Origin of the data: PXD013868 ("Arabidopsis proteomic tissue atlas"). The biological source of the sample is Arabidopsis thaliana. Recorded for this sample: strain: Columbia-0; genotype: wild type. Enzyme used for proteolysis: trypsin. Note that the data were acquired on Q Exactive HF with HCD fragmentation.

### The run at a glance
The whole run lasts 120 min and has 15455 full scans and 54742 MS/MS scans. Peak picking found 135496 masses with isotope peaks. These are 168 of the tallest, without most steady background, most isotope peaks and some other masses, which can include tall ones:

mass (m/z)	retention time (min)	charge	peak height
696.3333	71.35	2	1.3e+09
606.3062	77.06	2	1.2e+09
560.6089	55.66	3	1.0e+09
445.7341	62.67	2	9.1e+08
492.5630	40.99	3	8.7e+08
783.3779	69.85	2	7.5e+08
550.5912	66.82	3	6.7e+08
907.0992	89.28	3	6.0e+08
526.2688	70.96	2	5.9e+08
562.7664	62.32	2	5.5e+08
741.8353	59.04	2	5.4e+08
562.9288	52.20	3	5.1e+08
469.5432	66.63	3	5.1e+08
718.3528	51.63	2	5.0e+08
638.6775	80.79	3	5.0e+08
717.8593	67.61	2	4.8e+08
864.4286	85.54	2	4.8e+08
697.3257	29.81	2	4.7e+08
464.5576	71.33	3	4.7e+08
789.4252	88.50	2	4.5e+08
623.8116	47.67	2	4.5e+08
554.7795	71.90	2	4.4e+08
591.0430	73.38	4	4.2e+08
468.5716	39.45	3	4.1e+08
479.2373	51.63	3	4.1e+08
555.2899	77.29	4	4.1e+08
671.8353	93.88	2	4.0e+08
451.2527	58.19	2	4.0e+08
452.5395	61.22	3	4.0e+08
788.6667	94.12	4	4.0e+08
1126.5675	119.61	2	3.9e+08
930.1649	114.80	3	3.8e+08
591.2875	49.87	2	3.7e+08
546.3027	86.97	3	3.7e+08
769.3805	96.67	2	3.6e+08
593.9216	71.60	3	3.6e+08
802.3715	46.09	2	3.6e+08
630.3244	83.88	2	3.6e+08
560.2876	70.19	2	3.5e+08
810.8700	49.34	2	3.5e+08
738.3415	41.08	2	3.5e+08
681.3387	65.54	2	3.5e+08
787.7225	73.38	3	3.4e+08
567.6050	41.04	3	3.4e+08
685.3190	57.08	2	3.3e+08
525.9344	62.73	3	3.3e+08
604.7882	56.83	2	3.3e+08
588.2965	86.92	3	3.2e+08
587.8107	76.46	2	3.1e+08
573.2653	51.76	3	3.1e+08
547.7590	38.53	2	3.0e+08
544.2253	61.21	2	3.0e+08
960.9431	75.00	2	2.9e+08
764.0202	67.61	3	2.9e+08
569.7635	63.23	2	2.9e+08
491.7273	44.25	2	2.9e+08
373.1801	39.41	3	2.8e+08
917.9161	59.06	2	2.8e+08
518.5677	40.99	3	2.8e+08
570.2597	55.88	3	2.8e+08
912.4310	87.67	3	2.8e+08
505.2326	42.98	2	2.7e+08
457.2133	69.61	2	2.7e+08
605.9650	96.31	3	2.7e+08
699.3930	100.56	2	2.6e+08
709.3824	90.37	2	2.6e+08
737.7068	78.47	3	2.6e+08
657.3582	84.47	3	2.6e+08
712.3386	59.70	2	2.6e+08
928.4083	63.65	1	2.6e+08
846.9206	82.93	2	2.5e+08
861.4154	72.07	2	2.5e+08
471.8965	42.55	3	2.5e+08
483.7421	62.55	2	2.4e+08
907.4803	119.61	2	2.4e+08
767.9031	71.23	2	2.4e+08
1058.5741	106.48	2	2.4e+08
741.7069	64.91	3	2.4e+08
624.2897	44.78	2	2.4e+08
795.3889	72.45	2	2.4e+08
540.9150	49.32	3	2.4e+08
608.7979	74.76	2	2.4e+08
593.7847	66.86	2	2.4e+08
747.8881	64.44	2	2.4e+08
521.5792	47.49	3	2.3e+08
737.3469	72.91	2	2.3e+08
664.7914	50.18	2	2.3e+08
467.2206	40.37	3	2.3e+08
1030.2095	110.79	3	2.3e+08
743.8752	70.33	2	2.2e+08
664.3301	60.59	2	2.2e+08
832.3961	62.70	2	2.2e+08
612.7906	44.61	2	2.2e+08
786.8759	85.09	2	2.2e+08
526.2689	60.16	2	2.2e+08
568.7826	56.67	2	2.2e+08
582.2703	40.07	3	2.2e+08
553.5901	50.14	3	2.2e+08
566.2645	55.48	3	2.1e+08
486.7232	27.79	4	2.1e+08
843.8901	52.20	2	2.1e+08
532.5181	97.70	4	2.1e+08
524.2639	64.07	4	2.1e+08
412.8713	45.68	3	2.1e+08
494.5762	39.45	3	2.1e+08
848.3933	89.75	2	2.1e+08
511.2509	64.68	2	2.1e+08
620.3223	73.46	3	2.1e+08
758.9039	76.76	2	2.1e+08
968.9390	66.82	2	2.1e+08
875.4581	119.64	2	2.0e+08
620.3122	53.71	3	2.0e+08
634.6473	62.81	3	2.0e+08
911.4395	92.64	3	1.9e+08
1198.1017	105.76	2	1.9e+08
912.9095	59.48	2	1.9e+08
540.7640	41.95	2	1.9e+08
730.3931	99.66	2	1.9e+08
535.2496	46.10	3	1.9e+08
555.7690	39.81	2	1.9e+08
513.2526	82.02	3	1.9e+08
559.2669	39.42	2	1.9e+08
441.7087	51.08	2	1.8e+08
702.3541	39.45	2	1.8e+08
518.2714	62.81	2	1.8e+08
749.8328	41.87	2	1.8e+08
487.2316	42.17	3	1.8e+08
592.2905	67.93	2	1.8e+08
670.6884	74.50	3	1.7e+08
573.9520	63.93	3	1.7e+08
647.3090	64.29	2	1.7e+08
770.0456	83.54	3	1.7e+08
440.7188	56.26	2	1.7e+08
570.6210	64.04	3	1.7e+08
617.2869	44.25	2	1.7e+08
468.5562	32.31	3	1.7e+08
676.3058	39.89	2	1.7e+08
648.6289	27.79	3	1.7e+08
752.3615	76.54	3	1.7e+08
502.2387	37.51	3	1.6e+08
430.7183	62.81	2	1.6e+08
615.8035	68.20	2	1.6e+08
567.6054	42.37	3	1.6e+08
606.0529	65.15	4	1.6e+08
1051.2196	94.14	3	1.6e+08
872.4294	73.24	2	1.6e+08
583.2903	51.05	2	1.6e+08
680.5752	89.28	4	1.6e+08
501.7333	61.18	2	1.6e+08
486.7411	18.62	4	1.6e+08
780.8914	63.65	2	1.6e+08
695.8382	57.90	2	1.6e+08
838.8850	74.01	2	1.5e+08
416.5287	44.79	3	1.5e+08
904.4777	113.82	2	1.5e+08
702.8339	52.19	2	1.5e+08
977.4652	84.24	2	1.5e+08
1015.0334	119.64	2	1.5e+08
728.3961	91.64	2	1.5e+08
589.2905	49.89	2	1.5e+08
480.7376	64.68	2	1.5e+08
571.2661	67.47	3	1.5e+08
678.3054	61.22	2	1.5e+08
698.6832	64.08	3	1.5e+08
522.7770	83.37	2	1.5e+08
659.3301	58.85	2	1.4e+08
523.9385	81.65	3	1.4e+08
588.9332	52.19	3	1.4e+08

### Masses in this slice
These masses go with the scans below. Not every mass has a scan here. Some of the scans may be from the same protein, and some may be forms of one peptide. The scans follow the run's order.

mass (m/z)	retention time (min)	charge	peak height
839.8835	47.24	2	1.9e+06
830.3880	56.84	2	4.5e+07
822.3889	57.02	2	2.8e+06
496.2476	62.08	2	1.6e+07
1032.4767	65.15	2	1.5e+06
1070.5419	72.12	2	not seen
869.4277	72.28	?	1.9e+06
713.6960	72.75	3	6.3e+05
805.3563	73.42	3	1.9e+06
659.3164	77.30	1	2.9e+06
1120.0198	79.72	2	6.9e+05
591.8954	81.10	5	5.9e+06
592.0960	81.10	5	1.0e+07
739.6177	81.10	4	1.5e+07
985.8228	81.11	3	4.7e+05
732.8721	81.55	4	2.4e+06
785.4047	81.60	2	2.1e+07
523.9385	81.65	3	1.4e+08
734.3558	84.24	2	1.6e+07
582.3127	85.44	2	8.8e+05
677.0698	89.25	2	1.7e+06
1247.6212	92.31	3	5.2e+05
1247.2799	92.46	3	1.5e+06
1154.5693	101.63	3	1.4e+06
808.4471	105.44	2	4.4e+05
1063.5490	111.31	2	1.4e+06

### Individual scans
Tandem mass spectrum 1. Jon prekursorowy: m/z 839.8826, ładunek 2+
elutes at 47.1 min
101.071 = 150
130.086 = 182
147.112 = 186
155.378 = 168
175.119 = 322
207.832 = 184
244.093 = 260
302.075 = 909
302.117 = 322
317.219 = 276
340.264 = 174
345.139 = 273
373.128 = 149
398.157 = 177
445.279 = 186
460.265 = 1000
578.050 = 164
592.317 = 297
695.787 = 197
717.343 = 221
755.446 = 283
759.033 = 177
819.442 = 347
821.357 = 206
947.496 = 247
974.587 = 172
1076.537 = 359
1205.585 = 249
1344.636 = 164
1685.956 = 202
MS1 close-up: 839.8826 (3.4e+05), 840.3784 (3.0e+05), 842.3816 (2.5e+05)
Fragment ions: 147.112 y1 +K, 317.219 y3 +GL, 445.279 y4 +Q, 592.317 y5 +M[Oxidation], 819.442 y7 +NI, 947.496 y8 +Q, 1076.537 y9 +E, 1205.585 y10 +E, 130.086 y1-17, 755.446 y7-64, 345.139 internal TDQ, 101.071 Imm-Q
ID: ETDQEEQNIM[Oxidation]QGLK
Posterior probability: 0.99
Lower-ranked matches: n/a

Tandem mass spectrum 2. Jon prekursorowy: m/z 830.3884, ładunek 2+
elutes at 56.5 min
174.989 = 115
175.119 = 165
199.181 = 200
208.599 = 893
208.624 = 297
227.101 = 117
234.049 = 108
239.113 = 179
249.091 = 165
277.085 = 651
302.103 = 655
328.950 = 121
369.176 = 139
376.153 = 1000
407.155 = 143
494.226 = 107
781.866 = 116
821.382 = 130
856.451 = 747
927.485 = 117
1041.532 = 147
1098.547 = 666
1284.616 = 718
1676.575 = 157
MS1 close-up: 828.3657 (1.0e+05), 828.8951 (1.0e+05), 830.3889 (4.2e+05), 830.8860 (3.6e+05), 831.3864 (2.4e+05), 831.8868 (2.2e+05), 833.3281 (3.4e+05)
Fragment ions: 175.119 y1 +R, 856.451 y7, 927.485 y8 +A, 1041.532 y10 +GG, 1098.547 y11 +G, 1284.616 y13 +GE, 277.085 b2 +M[Oxidation]E, 376.153 b3 +V, 369.176 b4-64, 249.091 a2, 821.382 p-18(2+)
ID: M[Oxidation]EVGEGGGAPIEQVDR
Posterior probability: 0.90
Lower-ranked matches: n/a

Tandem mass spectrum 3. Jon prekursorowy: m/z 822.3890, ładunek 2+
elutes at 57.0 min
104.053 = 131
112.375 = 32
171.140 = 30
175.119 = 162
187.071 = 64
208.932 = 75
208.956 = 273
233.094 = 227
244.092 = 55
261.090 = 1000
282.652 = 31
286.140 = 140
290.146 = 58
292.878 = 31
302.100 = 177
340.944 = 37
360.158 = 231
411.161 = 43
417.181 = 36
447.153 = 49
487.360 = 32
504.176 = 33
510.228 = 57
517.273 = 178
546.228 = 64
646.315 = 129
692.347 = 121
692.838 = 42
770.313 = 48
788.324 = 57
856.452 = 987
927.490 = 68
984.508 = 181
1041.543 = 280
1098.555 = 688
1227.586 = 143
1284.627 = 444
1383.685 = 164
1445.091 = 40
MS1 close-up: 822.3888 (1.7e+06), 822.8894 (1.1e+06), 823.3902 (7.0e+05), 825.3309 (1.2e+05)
Relative to scan 2, this peptide measures about 16.00 Da lighter. The peaks in common include scan 2's y1, y7, y8, y11 and y13. Shifted by that mass: scan 2's b2 to 261.090, b3 to 360.158.
Fragment ions: 175.119 y1 +R, 290.146 y2 +D, 517.273 y4 +QV, 646.315 y5 +E, 856.452 y7 +PI, 927.490 y8 +A, 984.508 y9 +G, 1098.555 y11 +GG, 1227.586 y12 +E, 1284.627 y13 +G, 1383.685 y14 +V, 692.347 y14(2+), 261.090 b2 +ME, 360.158 b3 +V, 417.181 b4 +G, 546.228 b5 +E, 788.324 b9, 770.313 b9-18, 233.094 a2, 187.071 internal GE, 244.092 internal GEG, 286.140 internal EVG, 104.053 Imm-M
ID: MEVGEGGGAPIEQVDR
Posterior probability: 0.99
Lower-ranked matches: n/a

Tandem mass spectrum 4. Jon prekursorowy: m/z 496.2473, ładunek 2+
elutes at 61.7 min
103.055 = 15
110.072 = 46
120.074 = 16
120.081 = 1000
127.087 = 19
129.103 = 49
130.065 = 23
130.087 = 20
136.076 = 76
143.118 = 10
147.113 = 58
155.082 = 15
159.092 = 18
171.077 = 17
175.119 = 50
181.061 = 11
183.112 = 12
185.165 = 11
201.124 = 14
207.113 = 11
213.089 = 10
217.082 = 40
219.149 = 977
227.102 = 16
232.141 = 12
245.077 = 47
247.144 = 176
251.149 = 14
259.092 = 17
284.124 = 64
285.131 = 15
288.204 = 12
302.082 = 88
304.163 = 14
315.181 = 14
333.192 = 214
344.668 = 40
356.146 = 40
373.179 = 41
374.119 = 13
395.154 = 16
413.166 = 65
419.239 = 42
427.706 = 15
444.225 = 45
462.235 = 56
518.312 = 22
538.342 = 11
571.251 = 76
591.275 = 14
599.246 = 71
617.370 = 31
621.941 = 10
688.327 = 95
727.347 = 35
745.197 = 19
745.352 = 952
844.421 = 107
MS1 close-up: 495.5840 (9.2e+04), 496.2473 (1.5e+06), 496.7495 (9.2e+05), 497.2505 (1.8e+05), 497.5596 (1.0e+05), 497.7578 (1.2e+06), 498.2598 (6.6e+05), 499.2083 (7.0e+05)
Fragment ions: 147.113 y1 +K, 333.192 y2 +W, 462.235 y3 +E, 591.275 y4 +E, 688.327 y5 +P, 344.668 y5(2+), 745.352 y6 +G, 373.179 y6(2+), 844.421 y7 +V, 247.144 b2 +FV, 304.163 b3 +G, 129.103 y1-18, 130.087 y1-17, 315.181 y2-18, 444.225 y3-18, 727.347 y6-18, 219.149 a2, 127.087 internal GP-28, 155.082 internal GP, 227.102 internal PE, 259.092 internal EE, 284.124 internal GPE, 356.146 internal PEE, 413.166 internal GPEE, 120.081 Imm-F, 159.092 Imm-W
ID: FVGPEEWK
Posterior probability: 0.99
Lower-ranked matches: n/a

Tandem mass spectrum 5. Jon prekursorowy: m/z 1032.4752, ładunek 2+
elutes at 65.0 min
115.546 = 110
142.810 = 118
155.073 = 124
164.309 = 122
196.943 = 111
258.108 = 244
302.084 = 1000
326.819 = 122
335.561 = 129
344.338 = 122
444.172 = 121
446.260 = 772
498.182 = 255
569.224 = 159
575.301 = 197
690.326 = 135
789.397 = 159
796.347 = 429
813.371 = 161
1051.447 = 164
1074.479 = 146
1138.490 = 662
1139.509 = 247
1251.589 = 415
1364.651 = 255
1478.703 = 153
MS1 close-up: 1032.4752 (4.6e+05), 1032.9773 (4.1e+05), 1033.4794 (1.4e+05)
Fragment ions: 446.260 y4, 575.301 y5 +E, 690.326 y6 +D, 789.397 y7 +V, 1138.490 y10 +SM[Oxidation]D, 1364.651 y12 +LI, 1478.703 y13 +N, 258.108 b2 +QE, 444.172 b4 +GE, 813.371 b8, 498.182 b5-17, 569.224 b6-17, 796.347 b8-17
ID: QEGEAANLISM[Oxidation]DVDEPTTK
Posterior probability: 0.99
Lower-ranked matches: n/a

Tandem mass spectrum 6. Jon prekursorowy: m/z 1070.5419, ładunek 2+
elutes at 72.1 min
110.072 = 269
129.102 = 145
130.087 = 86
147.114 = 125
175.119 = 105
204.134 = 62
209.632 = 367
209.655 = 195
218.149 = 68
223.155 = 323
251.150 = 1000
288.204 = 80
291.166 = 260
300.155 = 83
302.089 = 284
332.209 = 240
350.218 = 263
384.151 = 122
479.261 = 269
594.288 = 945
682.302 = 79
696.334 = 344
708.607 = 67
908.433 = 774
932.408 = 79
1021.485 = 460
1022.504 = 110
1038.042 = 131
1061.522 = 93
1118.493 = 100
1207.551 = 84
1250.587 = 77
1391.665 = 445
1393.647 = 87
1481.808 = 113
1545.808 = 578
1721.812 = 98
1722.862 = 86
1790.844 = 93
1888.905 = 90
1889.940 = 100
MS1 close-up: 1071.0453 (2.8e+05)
Fragment ions: 175.119 y1 +R, 288.204 y2 +I, 1545.808 y13, 251.150 b2 +HL, 350.218 b3 +V, 479.261 b4 +E, 594.288 b5 +D, 332.209 b3-18, 223.155 a2, 1038.042 p-64(2+), 1061.522 p-17(2+), 110.072 Imm-H
ID: HLVEDPQTLQIAM[Oxidation]ETEIR as its M+1 isotope
Posterior probability: 0.90
Lower-ranked matches: n/a

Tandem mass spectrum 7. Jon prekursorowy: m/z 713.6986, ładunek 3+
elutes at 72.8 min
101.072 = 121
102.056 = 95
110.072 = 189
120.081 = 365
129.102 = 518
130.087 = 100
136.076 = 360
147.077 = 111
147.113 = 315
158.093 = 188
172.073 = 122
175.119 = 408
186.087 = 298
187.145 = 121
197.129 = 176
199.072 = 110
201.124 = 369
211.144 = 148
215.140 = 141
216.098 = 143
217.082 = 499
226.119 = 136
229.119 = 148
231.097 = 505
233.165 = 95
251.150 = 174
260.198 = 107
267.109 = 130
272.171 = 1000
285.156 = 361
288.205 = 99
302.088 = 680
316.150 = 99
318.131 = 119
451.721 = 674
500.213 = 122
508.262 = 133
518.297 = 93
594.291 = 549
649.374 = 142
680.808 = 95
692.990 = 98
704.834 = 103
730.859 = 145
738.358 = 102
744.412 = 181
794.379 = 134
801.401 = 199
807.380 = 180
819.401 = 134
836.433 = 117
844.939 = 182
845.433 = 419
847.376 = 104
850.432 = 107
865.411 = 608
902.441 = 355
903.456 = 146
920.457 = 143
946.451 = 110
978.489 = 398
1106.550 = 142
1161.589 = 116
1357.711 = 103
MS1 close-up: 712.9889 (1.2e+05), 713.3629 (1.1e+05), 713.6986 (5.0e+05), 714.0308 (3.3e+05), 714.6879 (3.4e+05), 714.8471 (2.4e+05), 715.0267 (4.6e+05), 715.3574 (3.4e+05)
Fragment ions: 175.119 y1 +R, 288.205 y2 +I, 518.297 y4 +TE, 794.379 y6 +M[Oxidation]E, 865.411 y7 +A, 978.489 y8 +I, 1106.550 y9 +Q, 251.150 b2 +HL, 594.291 b5 +VED, 819.401 b7 +PQ, 920.457 b8 +T, 1161.589 b10 +LQ, 158.093 y1-17, 801.401 b7-18, 902.441 b8-18, 451.721 b8-18(2+), 508.262 b9-18(2+), 738.358 b13-17(2+), 101.072 Imm-Q, 102.056 Imm-E, 110.072 Imm-H
ID: HLVEDPQTLQIAM[Oxidation]ETEIR
Posterior probability: 0.99
Lower-ranked matches: n/a

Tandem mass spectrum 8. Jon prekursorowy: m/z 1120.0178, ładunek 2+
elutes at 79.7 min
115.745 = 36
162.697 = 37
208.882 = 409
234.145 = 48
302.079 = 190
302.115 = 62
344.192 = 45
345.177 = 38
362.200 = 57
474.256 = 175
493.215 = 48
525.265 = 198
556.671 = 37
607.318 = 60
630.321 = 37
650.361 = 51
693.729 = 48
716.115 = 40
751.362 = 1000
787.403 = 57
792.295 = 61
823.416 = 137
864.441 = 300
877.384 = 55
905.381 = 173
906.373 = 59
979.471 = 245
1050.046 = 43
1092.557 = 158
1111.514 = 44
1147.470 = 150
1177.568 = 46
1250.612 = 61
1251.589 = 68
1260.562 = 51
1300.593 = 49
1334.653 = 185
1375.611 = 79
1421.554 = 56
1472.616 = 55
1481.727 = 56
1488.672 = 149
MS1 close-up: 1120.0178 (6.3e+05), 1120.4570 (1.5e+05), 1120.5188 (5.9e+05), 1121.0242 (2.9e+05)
Fragment ions: 234.145 y2 +SK, 362.200 y3 +Q, 525.265 y4 +Y, 751.362 y6 +PE, 864.441 y7 +L, 979.471 y8 +D, 1092.557 y9 +L, 1334.653 y11 +NQ, 1481.727 y12 +F, 607.318 b6, 905.381 b8 +C[Trioxidation]F, 1147.470 b10 +NQ, 1260.562 b11 +L, 1375.611 b12 +D, 1488.672 b13 +L, 344.192 y3-18, 345.177 y3-17, 877.384 a8, 1111.514 p-17(2+)
ID: LPSAHTC[Trioxidation]FNQLDLPEYQSK
Posterior probability: 0.90
Lower-ranked matches: n/a

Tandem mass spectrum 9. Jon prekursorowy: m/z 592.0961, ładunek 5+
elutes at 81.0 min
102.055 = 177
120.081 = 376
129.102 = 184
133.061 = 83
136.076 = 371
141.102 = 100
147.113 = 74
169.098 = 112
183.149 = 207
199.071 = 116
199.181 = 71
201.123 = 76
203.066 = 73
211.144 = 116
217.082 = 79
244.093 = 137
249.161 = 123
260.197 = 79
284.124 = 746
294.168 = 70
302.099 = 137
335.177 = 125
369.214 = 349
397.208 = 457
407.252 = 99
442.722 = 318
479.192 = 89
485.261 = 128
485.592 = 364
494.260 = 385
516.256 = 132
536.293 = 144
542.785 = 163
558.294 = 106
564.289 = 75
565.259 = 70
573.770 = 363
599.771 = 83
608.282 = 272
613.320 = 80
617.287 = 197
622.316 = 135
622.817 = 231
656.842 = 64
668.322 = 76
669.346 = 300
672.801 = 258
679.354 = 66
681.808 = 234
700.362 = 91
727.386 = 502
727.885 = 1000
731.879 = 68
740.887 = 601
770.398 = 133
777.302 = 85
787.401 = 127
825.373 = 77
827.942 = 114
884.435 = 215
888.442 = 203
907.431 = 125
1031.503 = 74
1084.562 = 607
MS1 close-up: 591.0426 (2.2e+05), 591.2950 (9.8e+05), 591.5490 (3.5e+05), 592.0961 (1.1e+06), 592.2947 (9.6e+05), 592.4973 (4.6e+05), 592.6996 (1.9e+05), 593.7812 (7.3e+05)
Fragment ions: 147.113 y1 +K, 260.197 y2 +L, 700.362 y6, 787.401 y7 +S, 888.442 y8 +T, 494.260 y9(2+) +V, 1084.562 y10 +P, 542.785 y10(2+), 656.842 y12(2+) +DL, 740.887 y14(2+) +PA, 294.168 b2 +RH, 407.252 b3 +L, 536.293 b4 +E, 770.398 b6 +SF, 884.435 b7 +N, 442.722 b7(2+), 1031.503 b8 +F, 516.256 b8(2+), 573.770 b9(2+) +D, 617.287 b10(2+) +S, 681.808 b11(2+) +E, 129.102 y1-18, 731.879 y14-18(2+), 565.259 b9-17(2+), 608.282 b10-18(2+), 672.801 b11-18(2+), 141.102 internal PA-28, 169.098 internal PA, 183.149 internal IP-28, 199.071 internal ES-18, 201.123 internal VT, 203.066 internal DS, 211.144 internal IP, 217.082 internal ES, 284.124 internal PAD, 397.208 internal IPAD, 102.055 Imm-E, 120.081 Imm-F
ID: RHLESFNFDSEIPADLPVTSSSHELK as its M+1 isotope
Posterior probability: 0.99
Lower-ranked matches: n/a

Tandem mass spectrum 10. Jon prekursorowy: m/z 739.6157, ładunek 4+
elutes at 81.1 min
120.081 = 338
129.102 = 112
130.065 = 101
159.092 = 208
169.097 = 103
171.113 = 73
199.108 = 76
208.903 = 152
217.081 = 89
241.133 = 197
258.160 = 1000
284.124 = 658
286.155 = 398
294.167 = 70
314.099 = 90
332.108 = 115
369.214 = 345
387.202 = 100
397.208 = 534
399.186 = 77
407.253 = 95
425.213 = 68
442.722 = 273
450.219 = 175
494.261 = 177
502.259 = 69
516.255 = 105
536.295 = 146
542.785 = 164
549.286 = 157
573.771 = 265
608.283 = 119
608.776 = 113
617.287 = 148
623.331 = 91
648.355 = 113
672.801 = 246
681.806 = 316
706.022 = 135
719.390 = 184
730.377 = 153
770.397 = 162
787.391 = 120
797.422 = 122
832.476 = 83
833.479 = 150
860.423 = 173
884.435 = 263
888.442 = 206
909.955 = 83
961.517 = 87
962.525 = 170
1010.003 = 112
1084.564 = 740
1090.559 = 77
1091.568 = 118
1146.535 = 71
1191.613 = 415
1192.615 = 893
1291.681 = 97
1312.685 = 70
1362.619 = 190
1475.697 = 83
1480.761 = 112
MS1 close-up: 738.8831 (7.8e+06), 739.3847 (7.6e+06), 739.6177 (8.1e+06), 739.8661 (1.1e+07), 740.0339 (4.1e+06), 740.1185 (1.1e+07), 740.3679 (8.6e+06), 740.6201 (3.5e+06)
Fragment ions: 787.391 y7, 888.442 y8 +T, 494.261 y9(2+) +V, 1084.564 y10 +P, 542.785 y10(2+), 1312.685 y12 +DL, 1480.761 y14 +PA, 797.422 y15(2+) +I, 294.167 b2 +RH, 407.253 b3 +L, 536.295 b4 +E, 623.331 b5 +S, 770.397 b6 +F, 884.435 b7 +N, 442.722 b7(2+), 516.255 b8(2+) +F, 1146.535 b9 +D, 573.771 b9(2+), 617.287 b10(2+) +S, 1362.619 b11 +E, 681.806 b11(2+), 1475.697 b12 +I, 129.102 y1-18, 608.283 b10-18(2+), 608.776 b10-17(2+), 672.801 b11-18(2+), 284.124 internal PAD, 314.099 internal DSE-18, 332.108 internal DSE, 397.208 internal IPAD, 120.081 Imm-F
ID: RHLESFNFDSEIPADLPVTSSSHELK
Posterior probability: 0.99
Lower-ranked matches: n/a

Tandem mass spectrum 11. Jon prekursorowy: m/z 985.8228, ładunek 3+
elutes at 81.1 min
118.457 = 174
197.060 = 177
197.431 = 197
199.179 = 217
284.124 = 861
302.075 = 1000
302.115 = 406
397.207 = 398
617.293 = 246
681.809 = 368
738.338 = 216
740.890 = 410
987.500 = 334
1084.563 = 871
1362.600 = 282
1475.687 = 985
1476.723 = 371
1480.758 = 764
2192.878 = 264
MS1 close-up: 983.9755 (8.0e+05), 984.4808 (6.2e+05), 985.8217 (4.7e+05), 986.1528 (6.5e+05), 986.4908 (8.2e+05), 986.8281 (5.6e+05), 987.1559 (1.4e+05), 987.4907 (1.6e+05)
Same neutral mass as scan 10, in a different charge state and at about the same time. Shared peaks include that scan's b10(2+), b11, b11(2+), b12, y10 and y14.
Fragment ions: 987.500 y9, 1084.563 y10 +P, 1480.758 y14, 740.890 y14(2+), 617.293 b10(2+), 1362.600 b11 +E, 681.809 b11(2+), 1475.687 b12 +I, 738.338 b12(2+), 284.124 internal PAD, 397.207 internal IPAD
ID: RHLESFNFDSEIPADLPVTSSSHELK
Posterior probability: 0.60
Lower-ranked matches: n/a

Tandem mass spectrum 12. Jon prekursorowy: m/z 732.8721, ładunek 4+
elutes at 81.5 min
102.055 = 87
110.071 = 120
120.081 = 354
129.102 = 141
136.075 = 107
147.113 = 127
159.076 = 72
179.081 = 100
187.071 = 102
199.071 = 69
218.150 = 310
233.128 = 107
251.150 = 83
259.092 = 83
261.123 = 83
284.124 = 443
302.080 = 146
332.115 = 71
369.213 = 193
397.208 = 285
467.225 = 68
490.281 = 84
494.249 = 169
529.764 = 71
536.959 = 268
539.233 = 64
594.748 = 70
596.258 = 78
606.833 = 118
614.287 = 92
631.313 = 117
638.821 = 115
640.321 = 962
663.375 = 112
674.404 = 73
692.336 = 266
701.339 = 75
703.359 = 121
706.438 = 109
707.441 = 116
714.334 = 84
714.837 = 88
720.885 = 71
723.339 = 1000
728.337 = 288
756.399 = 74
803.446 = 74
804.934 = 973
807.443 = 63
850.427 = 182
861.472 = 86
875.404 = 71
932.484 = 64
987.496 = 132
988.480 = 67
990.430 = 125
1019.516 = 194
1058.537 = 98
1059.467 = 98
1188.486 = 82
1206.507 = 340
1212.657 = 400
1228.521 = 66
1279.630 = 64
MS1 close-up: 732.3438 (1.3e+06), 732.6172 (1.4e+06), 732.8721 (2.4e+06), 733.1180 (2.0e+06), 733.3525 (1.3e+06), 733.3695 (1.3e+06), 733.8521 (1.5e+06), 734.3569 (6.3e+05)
Fragment ions: 147.113 y1 +K, 1212.657 y11, 606.833 y11(2+), 663.375 y12(2+) +L, 720.885 y13(2+) +D, 756.399 y14(2+) +A, 804.934 y15(2+) +P, 536.959 y15(3+), 861.472 y16(2+) +I, 251.150 b2 +HL, 467.225 b4 +ES, 614.287 b5 +F, 728.337 b6 +N, 875.404 b7 +F, 990.430 b8 +D, 539.233 b9(2+) +S, 1206.507 b10 +E, 129.102 y1-18, 1188.486 b10-18, 594.748 b10-18(2+), 284.124 internal PAD, 397.208 internal IPAD, 102.055 Imm-E, 110.071 Imm-H, 120.081 Imm-F
ID: HLESFNFDSEIPADLPVTSSSHELKK as its M+1 isotope
Posterior probability: 0.90
Lower-ranked matches: n/a

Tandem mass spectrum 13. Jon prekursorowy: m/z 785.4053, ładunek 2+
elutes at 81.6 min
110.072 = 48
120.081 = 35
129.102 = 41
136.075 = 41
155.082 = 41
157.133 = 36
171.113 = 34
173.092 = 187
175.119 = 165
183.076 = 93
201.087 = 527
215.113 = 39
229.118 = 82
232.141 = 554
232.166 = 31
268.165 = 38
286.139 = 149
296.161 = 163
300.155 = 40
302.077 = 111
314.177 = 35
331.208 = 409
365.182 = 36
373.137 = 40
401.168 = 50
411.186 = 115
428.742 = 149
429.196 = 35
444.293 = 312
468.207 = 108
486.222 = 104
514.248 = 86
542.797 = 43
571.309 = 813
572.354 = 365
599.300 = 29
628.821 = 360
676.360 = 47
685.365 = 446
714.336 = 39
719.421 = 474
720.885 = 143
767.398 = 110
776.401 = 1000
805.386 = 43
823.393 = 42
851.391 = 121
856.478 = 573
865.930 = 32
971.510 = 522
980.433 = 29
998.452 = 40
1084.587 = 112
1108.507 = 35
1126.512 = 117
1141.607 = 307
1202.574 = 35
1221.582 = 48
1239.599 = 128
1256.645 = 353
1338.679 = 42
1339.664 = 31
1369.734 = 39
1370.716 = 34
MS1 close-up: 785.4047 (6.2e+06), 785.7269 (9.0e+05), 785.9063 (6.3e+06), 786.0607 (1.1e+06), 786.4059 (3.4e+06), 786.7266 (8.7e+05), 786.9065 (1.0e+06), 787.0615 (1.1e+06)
Fragment ions: 175.119 y1 +R, 232.141 y2 +G, 331.208 y3 +V, 444.293 y4 +I, 572.354 y5 +Q, 719.421 y6 +F, 856.478 y7 +H, 428.742 y7(2+), 971.510 y8 +D, 1084.587 y9 +L, 542.797 y9(2+), 1141.607 y10 +G, 571.309 y10(2+), 1256.645 y11 +D, 628.821 y11(2+), 1369.734 y12 +L, 685.365 y12(2+), 720.885 y13(2+) +A, 201.087 b2 +EA, 429.196 b4 +LD, 486.222 b5 +G, 599.300 b6 +L, 714.336 b7 +D, 851.391 b8 +H, 998.452 b9 +F, 1126.512 b10 +Q, 1239.599 b11 +I, 1338.679 b12 +V, 215.113 y2-17, 676.360 y12-18(2+), 183.076 b2-18, 296.161 b3-18, 411.186 b4-18, 468.207 b5-18, 980.433 b9-18, 1108.507 b10-18, 1221.582 b11-18, 173.092 a2, 823.393 a8, 776.401 p-18(2+), 171.113 internal GL, 229.118 internal LD, 286.139 internal LDG, 300.155 internal ALD, 401.168 internal DGLD, 110.072 Imm-H, 120.081 Imm-F
ID: EALDGLDHFQIVGR
Posterior probability: 0.99
Lower-ranked matches: n/a

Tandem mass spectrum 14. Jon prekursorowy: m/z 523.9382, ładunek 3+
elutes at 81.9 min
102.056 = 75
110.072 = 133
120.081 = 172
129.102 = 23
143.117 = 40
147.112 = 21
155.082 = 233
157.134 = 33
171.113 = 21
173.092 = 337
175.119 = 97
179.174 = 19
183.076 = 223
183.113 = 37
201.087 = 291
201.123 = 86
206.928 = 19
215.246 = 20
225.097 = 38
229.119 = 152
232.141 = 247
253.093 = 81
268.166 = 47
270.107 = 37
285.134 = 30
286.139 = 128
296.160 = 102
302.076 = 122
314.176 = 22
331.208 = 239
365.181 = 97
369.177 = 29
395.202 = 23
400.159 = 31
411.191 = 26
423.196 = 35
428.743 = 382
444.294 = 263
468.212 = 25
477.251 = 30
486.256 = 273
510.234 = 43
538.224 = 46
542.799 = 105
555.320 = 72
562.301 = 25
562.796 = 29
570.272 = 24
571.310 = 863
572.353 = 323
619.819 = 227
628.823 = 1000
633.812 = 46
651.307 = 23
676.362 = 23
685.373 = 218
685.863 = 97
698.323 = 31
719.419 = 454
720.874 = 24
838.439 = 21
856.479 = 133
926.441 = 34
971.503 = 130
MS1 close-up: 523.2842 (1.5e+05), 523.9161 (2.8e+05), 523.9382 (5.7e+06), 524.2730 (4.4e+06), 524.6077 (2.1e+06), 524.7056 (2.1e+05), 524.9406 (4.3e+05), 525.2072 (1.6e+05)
The same neutral mass as scan 13, at another charge and at about the same time. Recurring here: scan 13's y6, y7, y7(2+), y8, y9(2+), y10(2+), y11(2+) and y12(2+).
Fragment ions: 175.119 y1 +R, 232.141 y2 +G, 331.208 y3 +V, 444.294 y4 +I, 572.353 y5 +Q, 719.419 y6 +F, 856.479 y7 +H, 428.743 y7(2+), 971.503 y8 +D, 486.256 y8(2+), 542.799 y9(2+) +L, 571.310 y10(2+) +G, 628.823 y11(2+) +D, 685.373 y12(2+) +L, 201.087 b2 +EA, 314.176 b3 +L, 555.320 y5-17, 477.251 y8-18(2+), 562.301 y10-18(2+), 562.796 y10-17(2+), 619.819 y11-18(2+), 676.362 y12-18(2+), 183.076 b2-18, 296.160 b3-18, 411.191 b4-18, 468.212 b5-18, 102.056 a1, 173.092 a2, 143.117 internal GL-28, 171.113 internal GL, 201.123 internal LD-28, 225.097 internal DH-28, 229.119 internal LD, 253.093 internal DH, 285.134 internal HF, 286.139 internal LDG, 400.159 internal DHF, 423.196 internal GLDH, 110.072 Imm-H, 120.081 Imm-F
ID: EALDGLDHFQIVGR
Posterior probability: 0.99
Lower-ranked matches: n/a

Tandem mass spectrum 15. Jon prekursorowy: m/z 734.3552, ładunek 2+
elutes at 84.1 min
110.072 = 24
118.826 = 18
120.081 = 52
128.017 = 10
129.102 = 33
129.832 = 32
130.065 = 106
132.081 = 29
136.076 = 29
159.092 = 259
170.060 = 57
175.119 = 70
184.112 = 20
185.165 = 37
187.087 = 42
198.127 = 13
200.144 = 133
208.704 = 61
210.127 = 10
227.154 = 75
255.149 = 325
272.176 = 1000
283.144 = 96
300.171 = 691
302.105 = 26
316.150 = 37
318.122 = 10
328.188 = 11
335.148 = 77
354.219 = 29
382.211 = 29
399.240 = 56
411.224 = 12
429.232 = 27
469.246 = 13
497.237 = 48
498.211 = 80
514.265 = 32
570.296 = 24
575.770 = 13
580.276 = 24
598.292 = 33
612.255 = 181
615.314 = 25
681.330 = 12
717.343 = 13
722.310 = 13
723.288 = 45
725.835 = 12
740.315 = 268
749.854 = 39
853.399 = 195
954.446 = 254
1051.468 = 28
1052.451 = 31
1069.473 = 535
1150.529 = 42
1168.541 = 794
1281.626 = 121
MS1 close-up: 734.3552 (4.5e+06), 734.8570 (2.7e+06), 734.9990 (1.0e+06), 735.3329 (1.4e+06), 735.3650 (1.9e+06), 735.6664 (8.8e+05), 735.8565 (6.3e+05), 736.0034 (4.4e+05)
Fragment ions: 175.119 y1 +R, 335.148 y2 +C[Carbamidomethyl], 498.211 y3 +Y, 612.255 y4 +N, 740.315 y5 +Q, 853.399 y6 +L, 954.446 y7 +T, 1069.473 y8 +D, 1168.541 y9 +V, 1281.626 y10 +L, 300.171 b2 +WL, 399.240 b3 +V, 514.265 b4 +D, 615.314 b5 +T, 318.122 y2-17, 723.288 y5-17, 1051.468 y8-18, 1052.451 y8-17, 1150.529 y9-18, 575.770 y9-18(2+), 272.176 a2, 316.150 internal VDT, 328.188 internal LVD, 429.232 internal LVDT, 136.076 Imm-Y, 159.092 Imm-W
ID: WLVDTLQNYC[Carbamidomethyl]R
Posterior probability: 0.99
Lower-ranked matches: n/a

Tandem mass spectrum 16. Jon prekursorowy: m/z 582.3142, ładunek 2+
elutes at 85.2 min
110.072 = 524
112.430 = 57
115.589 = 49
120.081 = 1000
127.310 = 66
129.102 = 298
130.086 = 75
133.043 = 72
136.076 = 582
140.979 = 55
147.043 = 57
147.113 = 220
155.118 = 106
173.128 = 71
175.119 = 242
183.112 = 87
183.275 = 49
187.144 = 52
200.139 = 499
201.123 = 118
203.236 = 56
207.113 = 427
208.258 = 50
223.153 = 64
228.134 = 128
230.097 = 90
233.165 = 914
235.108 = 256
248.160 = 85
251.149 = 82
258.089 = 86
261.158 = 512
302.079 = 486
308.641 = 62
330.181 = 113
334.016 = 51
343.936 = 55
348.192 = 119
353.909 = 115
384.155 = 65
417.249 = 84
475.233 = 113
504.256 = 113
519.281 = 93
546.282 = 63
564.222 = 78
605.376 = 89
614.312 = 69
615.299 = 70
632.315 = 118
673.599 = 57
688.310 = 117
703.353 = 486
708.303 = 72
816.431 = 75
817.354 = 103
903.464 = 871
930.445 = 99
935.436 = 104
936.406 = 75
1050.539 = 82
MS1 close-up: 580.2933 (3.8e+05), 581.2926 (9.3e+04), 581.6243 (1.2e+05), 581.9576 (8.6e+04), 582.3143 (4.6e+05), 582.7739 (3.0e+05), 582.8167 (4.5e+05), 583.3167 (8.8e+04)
Fragment ions: 147.113 y1 +K, 504.256 y5, 632.315 y6 +Q, 703.353 y7 +A, 816.431 y8 +L, 1050.539 y10 +FS, 261.158 b2 +LF, 348.192 b3 +S, 903.464 b8, 129.102 y1-18, 130.086 y1-17, 330.181 b3-18, 233.165 a2, 173.128 internal SL-28, 183.112 internal SL-18, 201.123 internal SL, 207.113 internal FS-28, 235.108 internal FS, 120.081 Imm-F
ID: LFSLAQGWGGK
Posterior probability: 0.99
Lower-ranked matches: n/a

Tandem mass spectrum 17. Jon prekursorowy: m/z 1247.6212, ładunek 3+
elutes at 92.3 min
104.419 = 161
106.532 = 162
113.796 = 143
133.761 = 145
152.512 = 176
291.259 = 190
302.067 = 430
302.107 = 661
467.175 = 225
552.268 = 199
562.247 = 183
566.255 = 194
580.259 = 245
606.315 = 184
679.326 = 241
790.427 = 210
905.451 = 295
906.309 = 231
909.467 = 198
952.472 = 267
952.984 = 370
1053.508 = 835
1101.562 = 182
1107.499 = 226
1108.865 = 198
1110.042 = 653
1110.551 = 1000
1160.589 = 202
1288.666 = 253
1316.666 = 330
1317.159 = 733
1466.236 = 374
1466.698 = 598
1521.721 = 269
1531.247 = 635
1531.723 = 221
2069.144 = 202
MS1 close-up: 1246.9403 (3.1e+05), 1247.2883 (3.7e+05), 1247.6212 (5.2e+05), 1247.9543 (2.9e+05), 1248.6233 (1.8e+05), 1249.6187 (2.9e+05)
Fragment ions: 606.315 y6, 790.427 y8 +AL, 905.451 y9 +D, 952.472 y19(2+), 1053.508 y21(2+) +SD, 1110.042 y22(2+) +L, 1316.666 y27(2+), 1466.236 y30(2+) +GNQ, 580.259 b5, 679.326 b6 +V, 1107.499 b10, 1521.721 y31-18(2+), 562.247 b5-18, 1466.698 b29-17(2+), 467.175 internal SSEY, 1110.551 y22(2+)+i, 1317.159 y27(2+)+i
ID: LSSEYVEGNQGGSLVLSDSPQDSTAALKDALSSDVAK as its M+2 isotope
Posterior probability: 0.60
Lower-ranked matches: LSSEYVEGN[Deamidated]QGGSLVLSDSPQDSTAALKDALSSDVAK as its M+1 isotope (confidence 0.15); LSSEYVEGNQGGSLVLSDSPQ[Deamidated]DSTAALKDALSSDVAK as its M+1 isotope (confidence 0.05)
Either deamidation, or the instrument picked a heavier isotope.

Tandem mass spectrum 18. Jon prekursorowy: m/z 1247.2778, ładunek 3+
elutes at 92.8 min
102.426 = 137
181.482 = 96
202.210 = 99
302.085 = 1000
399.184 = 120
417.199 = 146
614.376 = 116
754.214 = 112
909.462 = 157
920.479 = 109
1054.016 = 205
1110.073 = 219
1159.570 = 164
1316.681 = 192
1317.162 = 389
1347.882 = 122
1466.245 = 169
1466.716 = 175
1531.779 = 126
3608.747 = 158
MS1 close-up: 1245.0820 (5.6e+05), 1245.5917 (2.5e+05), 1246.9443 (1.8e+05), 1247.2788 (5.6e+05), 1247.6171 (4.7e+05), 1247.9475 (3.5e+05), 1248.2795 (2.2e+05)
Fragment ions: 1110.073 y22(2+), 1159.570 y23(2+) +V, 1316.681 y27(2+), 1466.245 y30(2+) +GNQ, 417.199 b4, 3608.747 y36-17, 399.184 b4-18, 1466.716 b29-17(2+)
ID: LSSEYVEGNQGGSLVLSDSPQDSTAALKDALSSDVAK as its M+1 isotope
Posterior probability: 0.55
Lower-ranked matches: n/a

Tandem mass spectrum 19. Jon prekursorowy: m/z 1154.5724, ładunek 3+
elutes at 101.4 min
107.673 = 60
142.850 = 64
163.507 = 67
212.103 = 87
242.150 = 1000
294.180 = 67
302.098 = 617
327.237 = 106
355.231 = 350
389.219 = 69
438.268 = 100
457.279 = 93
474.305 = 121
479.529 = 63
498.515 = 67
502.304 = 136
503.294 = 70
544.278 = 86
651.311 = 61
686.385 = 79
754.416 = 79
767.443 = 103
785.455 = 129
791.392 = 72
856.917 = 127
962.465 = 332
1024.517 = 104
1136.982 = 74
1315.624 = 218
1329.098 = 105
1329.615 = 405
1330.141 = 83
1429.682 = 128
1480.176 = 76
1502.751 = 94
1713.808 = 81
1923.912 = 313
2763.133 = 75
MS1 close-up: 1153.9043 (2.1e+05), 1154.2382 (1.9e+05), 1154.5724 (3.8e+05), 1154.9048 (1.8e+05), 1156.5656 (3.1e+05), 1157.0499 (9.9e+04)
Fragment ions: 294.180 y2 +FK, 544.278 y4 +SY, 1024.517 y8, 1315.624 y10 +YQ, 856.917 y14(2+), 1923.912 y16 +PN, 962.465 y16(2+), 1329.615 y23(2+), 1429.682 y25(2+) +TV, 1480.176 y26(2+) +T, 242.150 b3 +GAL, 355.231 b4 +L, 502.304 b5 +F, 686.385 b7-18, 785.455 b8-18, 327.237 a4, 474.305 a5, 212.103 internal PN, 302.098 internal N[Deamidated]DA
ID: GALLFTTVGN[Deamidated]DATFQPNPNSVYQTEHLSYFK as its M+1 isotope
Posterior probability: 0.60
Lower-ranked matches: GALLFTTVGNDATFQ[Deamidated]PNPNSVYQTEHLSYFK as its M+1 isotope (confidence 0.15); GALLFTTVGNDATFQPNPNSVYQTEHLSYFK as its M+2 isotope (confidence 0.10)
Either deamidation, or the instrument picked a heavier isotope.

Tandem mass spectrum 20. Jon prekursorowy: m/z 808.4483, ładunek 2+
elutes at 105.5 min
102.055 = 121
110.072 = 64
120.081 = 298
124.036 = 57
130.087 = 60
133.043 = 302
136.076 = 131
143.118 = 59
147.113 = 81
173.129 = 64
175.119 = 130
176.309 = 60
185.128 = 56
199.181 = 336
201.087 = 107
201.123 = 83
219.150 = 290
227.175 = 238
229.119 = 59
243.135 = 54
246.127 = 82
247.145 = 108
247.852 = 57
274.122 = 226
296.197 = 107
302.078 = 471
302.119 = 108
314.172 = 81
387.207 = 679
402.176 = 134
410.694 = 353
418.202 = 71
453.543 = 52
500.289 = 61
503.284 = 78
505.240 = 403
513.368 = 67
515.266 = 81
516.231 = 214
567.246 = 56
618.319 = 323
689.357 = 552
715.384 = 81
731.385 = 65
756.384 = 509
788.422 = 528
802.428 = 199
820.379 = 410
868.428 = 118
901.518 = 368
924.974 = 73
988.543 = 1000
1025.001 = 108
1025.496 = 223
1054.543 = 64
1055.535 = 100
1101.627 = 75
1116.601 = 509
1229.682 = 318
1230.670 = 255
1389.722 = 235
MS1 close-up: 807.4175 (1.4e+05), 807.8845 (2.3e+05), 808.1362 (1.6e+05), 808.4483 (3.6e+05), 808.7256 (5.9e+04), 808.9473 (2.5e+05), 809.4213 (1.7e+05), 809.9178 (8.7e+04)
Fragment ions: 175.119 y1 +R, 418.202 y3 +QD, 505.240 y4 +S, 618.319 y5 +L, 689.357 y6 +A, 788.422 y7 +V, 901.518 y8 +L, 988.543 y9 +S, 1116.601 y10 +Q, 1229.682 y11 +L, 1389.722 y12 +C[Carbamidomethyl], 227.175 b2 +IL, 387.207 b3 +C[Carbamidomethyl], 500.289 b4 +L, 715.384 b6 +QS, 199.181 a2, 173.129 internal SL-28, 185.128 internal AL, 201.123 internal SL, 246.127 internal LC[Carbamidomethyl]-28, 274.122 internal LC[Carbamidomethyl], 515.266 internal LC[Carbamidomethyl]LQ, 133.043 Imm-C(cam)
ID: ILC[Carbamidomethyl]LQSLVALSQDR
Posterior probability: 0.99
Lower-ranked matches: n/a

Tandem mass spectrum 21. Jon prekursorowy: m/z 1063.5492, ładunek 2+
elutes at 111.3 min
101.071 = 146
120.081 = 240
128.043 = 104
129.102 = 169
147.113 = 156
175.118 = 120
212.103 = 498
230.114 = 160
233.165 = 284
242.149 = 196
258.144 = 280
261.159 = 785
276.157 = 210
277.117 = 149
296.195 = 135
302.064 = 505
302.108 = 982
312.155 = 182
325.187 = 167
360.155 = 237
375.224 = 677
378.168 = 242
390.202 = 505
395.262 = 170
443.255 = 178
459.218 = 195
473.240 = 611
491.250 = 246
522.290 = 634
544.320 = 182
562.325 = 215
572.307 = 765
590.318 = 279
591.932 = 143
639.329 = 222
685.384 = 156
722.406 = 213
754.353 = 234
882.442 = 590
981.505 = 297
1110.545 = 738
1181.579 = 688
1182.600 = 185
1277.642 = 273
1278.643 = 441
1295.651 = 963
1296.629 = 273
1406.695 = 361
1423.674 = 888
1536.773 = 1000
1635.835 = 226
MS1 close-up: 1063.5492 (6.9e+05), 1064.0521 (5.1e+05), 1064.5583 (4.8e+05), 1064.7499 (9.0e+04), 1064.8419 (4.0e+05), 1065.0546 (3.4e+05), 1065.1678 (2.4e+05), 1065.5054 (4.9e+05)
Fragment ions: 147.113 y1 +K, 276.157 y2 +E, 375.224 y3 +V, 522.290 y4 +F, 722.406 y6 +SL, 882.442 y7 +C[Carbamidomethyl], 981.505 y8 +V, 1110.545 y9 +E, 1181.579 y10 +A, 1423.674 y12 +QN, 1536.773 y13 +L, 1635.835 y14 +V, 261.159 b2 +LF, 390.202 b3 +E, 491.250 b4 +T, 590.318 b5 +V, 129.102 y1-18, 258.144 y2-18, 473.240 b4-18, 572.307 b5-18, 685.384 b6-18, 233.165 a2, 562.325 a5, 242.149 internal LQ, 277.117 internal FE, 360.155 internal FET-18, 378.168 internal FET, 101.071 Imm-Q, 120.081 Imm-F
ID: LFETVLQNAEVC[Carbamidomethyl]SLFVEK
Posterior probability: 0.99
Lower-ranked matches: n/a

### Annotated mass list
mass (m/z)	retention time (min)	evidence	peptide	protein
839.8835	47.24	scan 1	ETDQEEQNIM[Oxidation]QGLK	UPL2
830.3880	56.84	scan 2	M[Oxidation]EVGEGGGAPIEQVDR	UPL2
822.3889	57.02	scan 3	MEVGEGGGAPIEQVDR	UPL2
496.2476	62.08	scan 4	FVGPEEWK	UPL2 (or a close relative)
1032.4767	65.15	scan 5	QEGEAANLISM[Oxidation]DVDEPTTK	UPL2
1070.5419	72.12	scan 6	HLVEDPQTLQIAM[Oxidation]ETEIR as its M+1 isotope	UPL2 (or a close relative)
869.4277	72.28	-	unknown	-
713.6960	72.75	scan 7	HLVEDPQTLQIAM[Oxidation]ETEIR	UPL2 (or a close relative)
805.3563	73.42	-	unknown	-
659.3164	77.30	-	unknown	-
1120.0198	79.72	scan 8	LPSAHTC[Trioxidation]FNQLDLPEYQSK	UPL2 (or a close relative)
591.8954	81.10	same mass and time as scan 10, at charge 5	RHLESFNFDSEIPADLPVTSSSHELK	UPL2 (or a close relative)
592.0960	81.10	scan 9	RHLESFNFDSEIPADLPVTSSSHELK as its M+1 isotope	UPL2 (or a close relative)
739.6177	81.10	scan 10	RHLESFNFDSEIPADLPVTSSSHELK	UPL2 (or a close relative)
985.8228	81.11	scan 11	RHLESFNFDSEIPADLPVTSSSHELK (uncertain)	UPL2 (or a close relative), if the peptide is right
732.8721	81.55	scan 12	HLESFNFDSEIPADLPVTSSSHELKK as its M+1 isotope	UPL2 (or a close relative)
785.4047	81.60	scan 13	EALDGLDHFQIVGR	UPL2
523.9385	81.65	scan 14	EALDGLDHFQIVGR	UPL2
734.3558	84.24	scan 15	WLVDTLQNYC[Carbamidomethyl]R	UPL2 (or a close relative)
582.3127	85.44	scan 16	LFSLAQGWGGK	UPL2 (or a close relative)
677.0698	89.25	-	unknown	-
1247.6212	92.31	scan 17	LSSEYVEGNQGGSLVLSDSPQDSTAALKDALSSDVAK as its M+2 isotope (uncertain)	UPL2
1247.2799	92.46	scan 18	LSSEYVEGNQGGSLVLSDSPQDSTAALKDALSSDVAK as its M+1 isotope (uncertain)	UPL2, if the peptide is right
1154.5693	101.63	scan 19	GALLFTTVGN[Deamidated]DATFQPNPNSVYQTEHLSYFK as its M+1 isotope (uncertain)	UPL2 (or a close relative)
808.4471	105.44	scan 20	ILC[Carbamidomethyl]LQSLVALSQDR	UPL2
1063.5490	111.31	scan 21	LFETVLQNAEVC[Carbamidomethyl]SLFVEK	UPL2 (or a close relative)

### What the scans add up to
- Scans 1, 2, 3, 4, 5, 6, 7, 8, 9, 10, 12, 13, 14, 15, 16, 17, 19, 20 and 21: 15 peptides of E3 ubiquitin-protein ligase UPL2 (UPL2, Q8H0T4). These scans cover residues 156-166, 316-329, 730-747, 969-995, 1153-1163, 1493-1529, 1623-1640, 1760-1778, 1866-1873, 2223-2236, 2480-2495, 3113-3126, 3356-3386 and 3619-3637 of its 3658 residues. 9 of the peptides could also come from a close relative. Scans 11 and 18 may belong here too.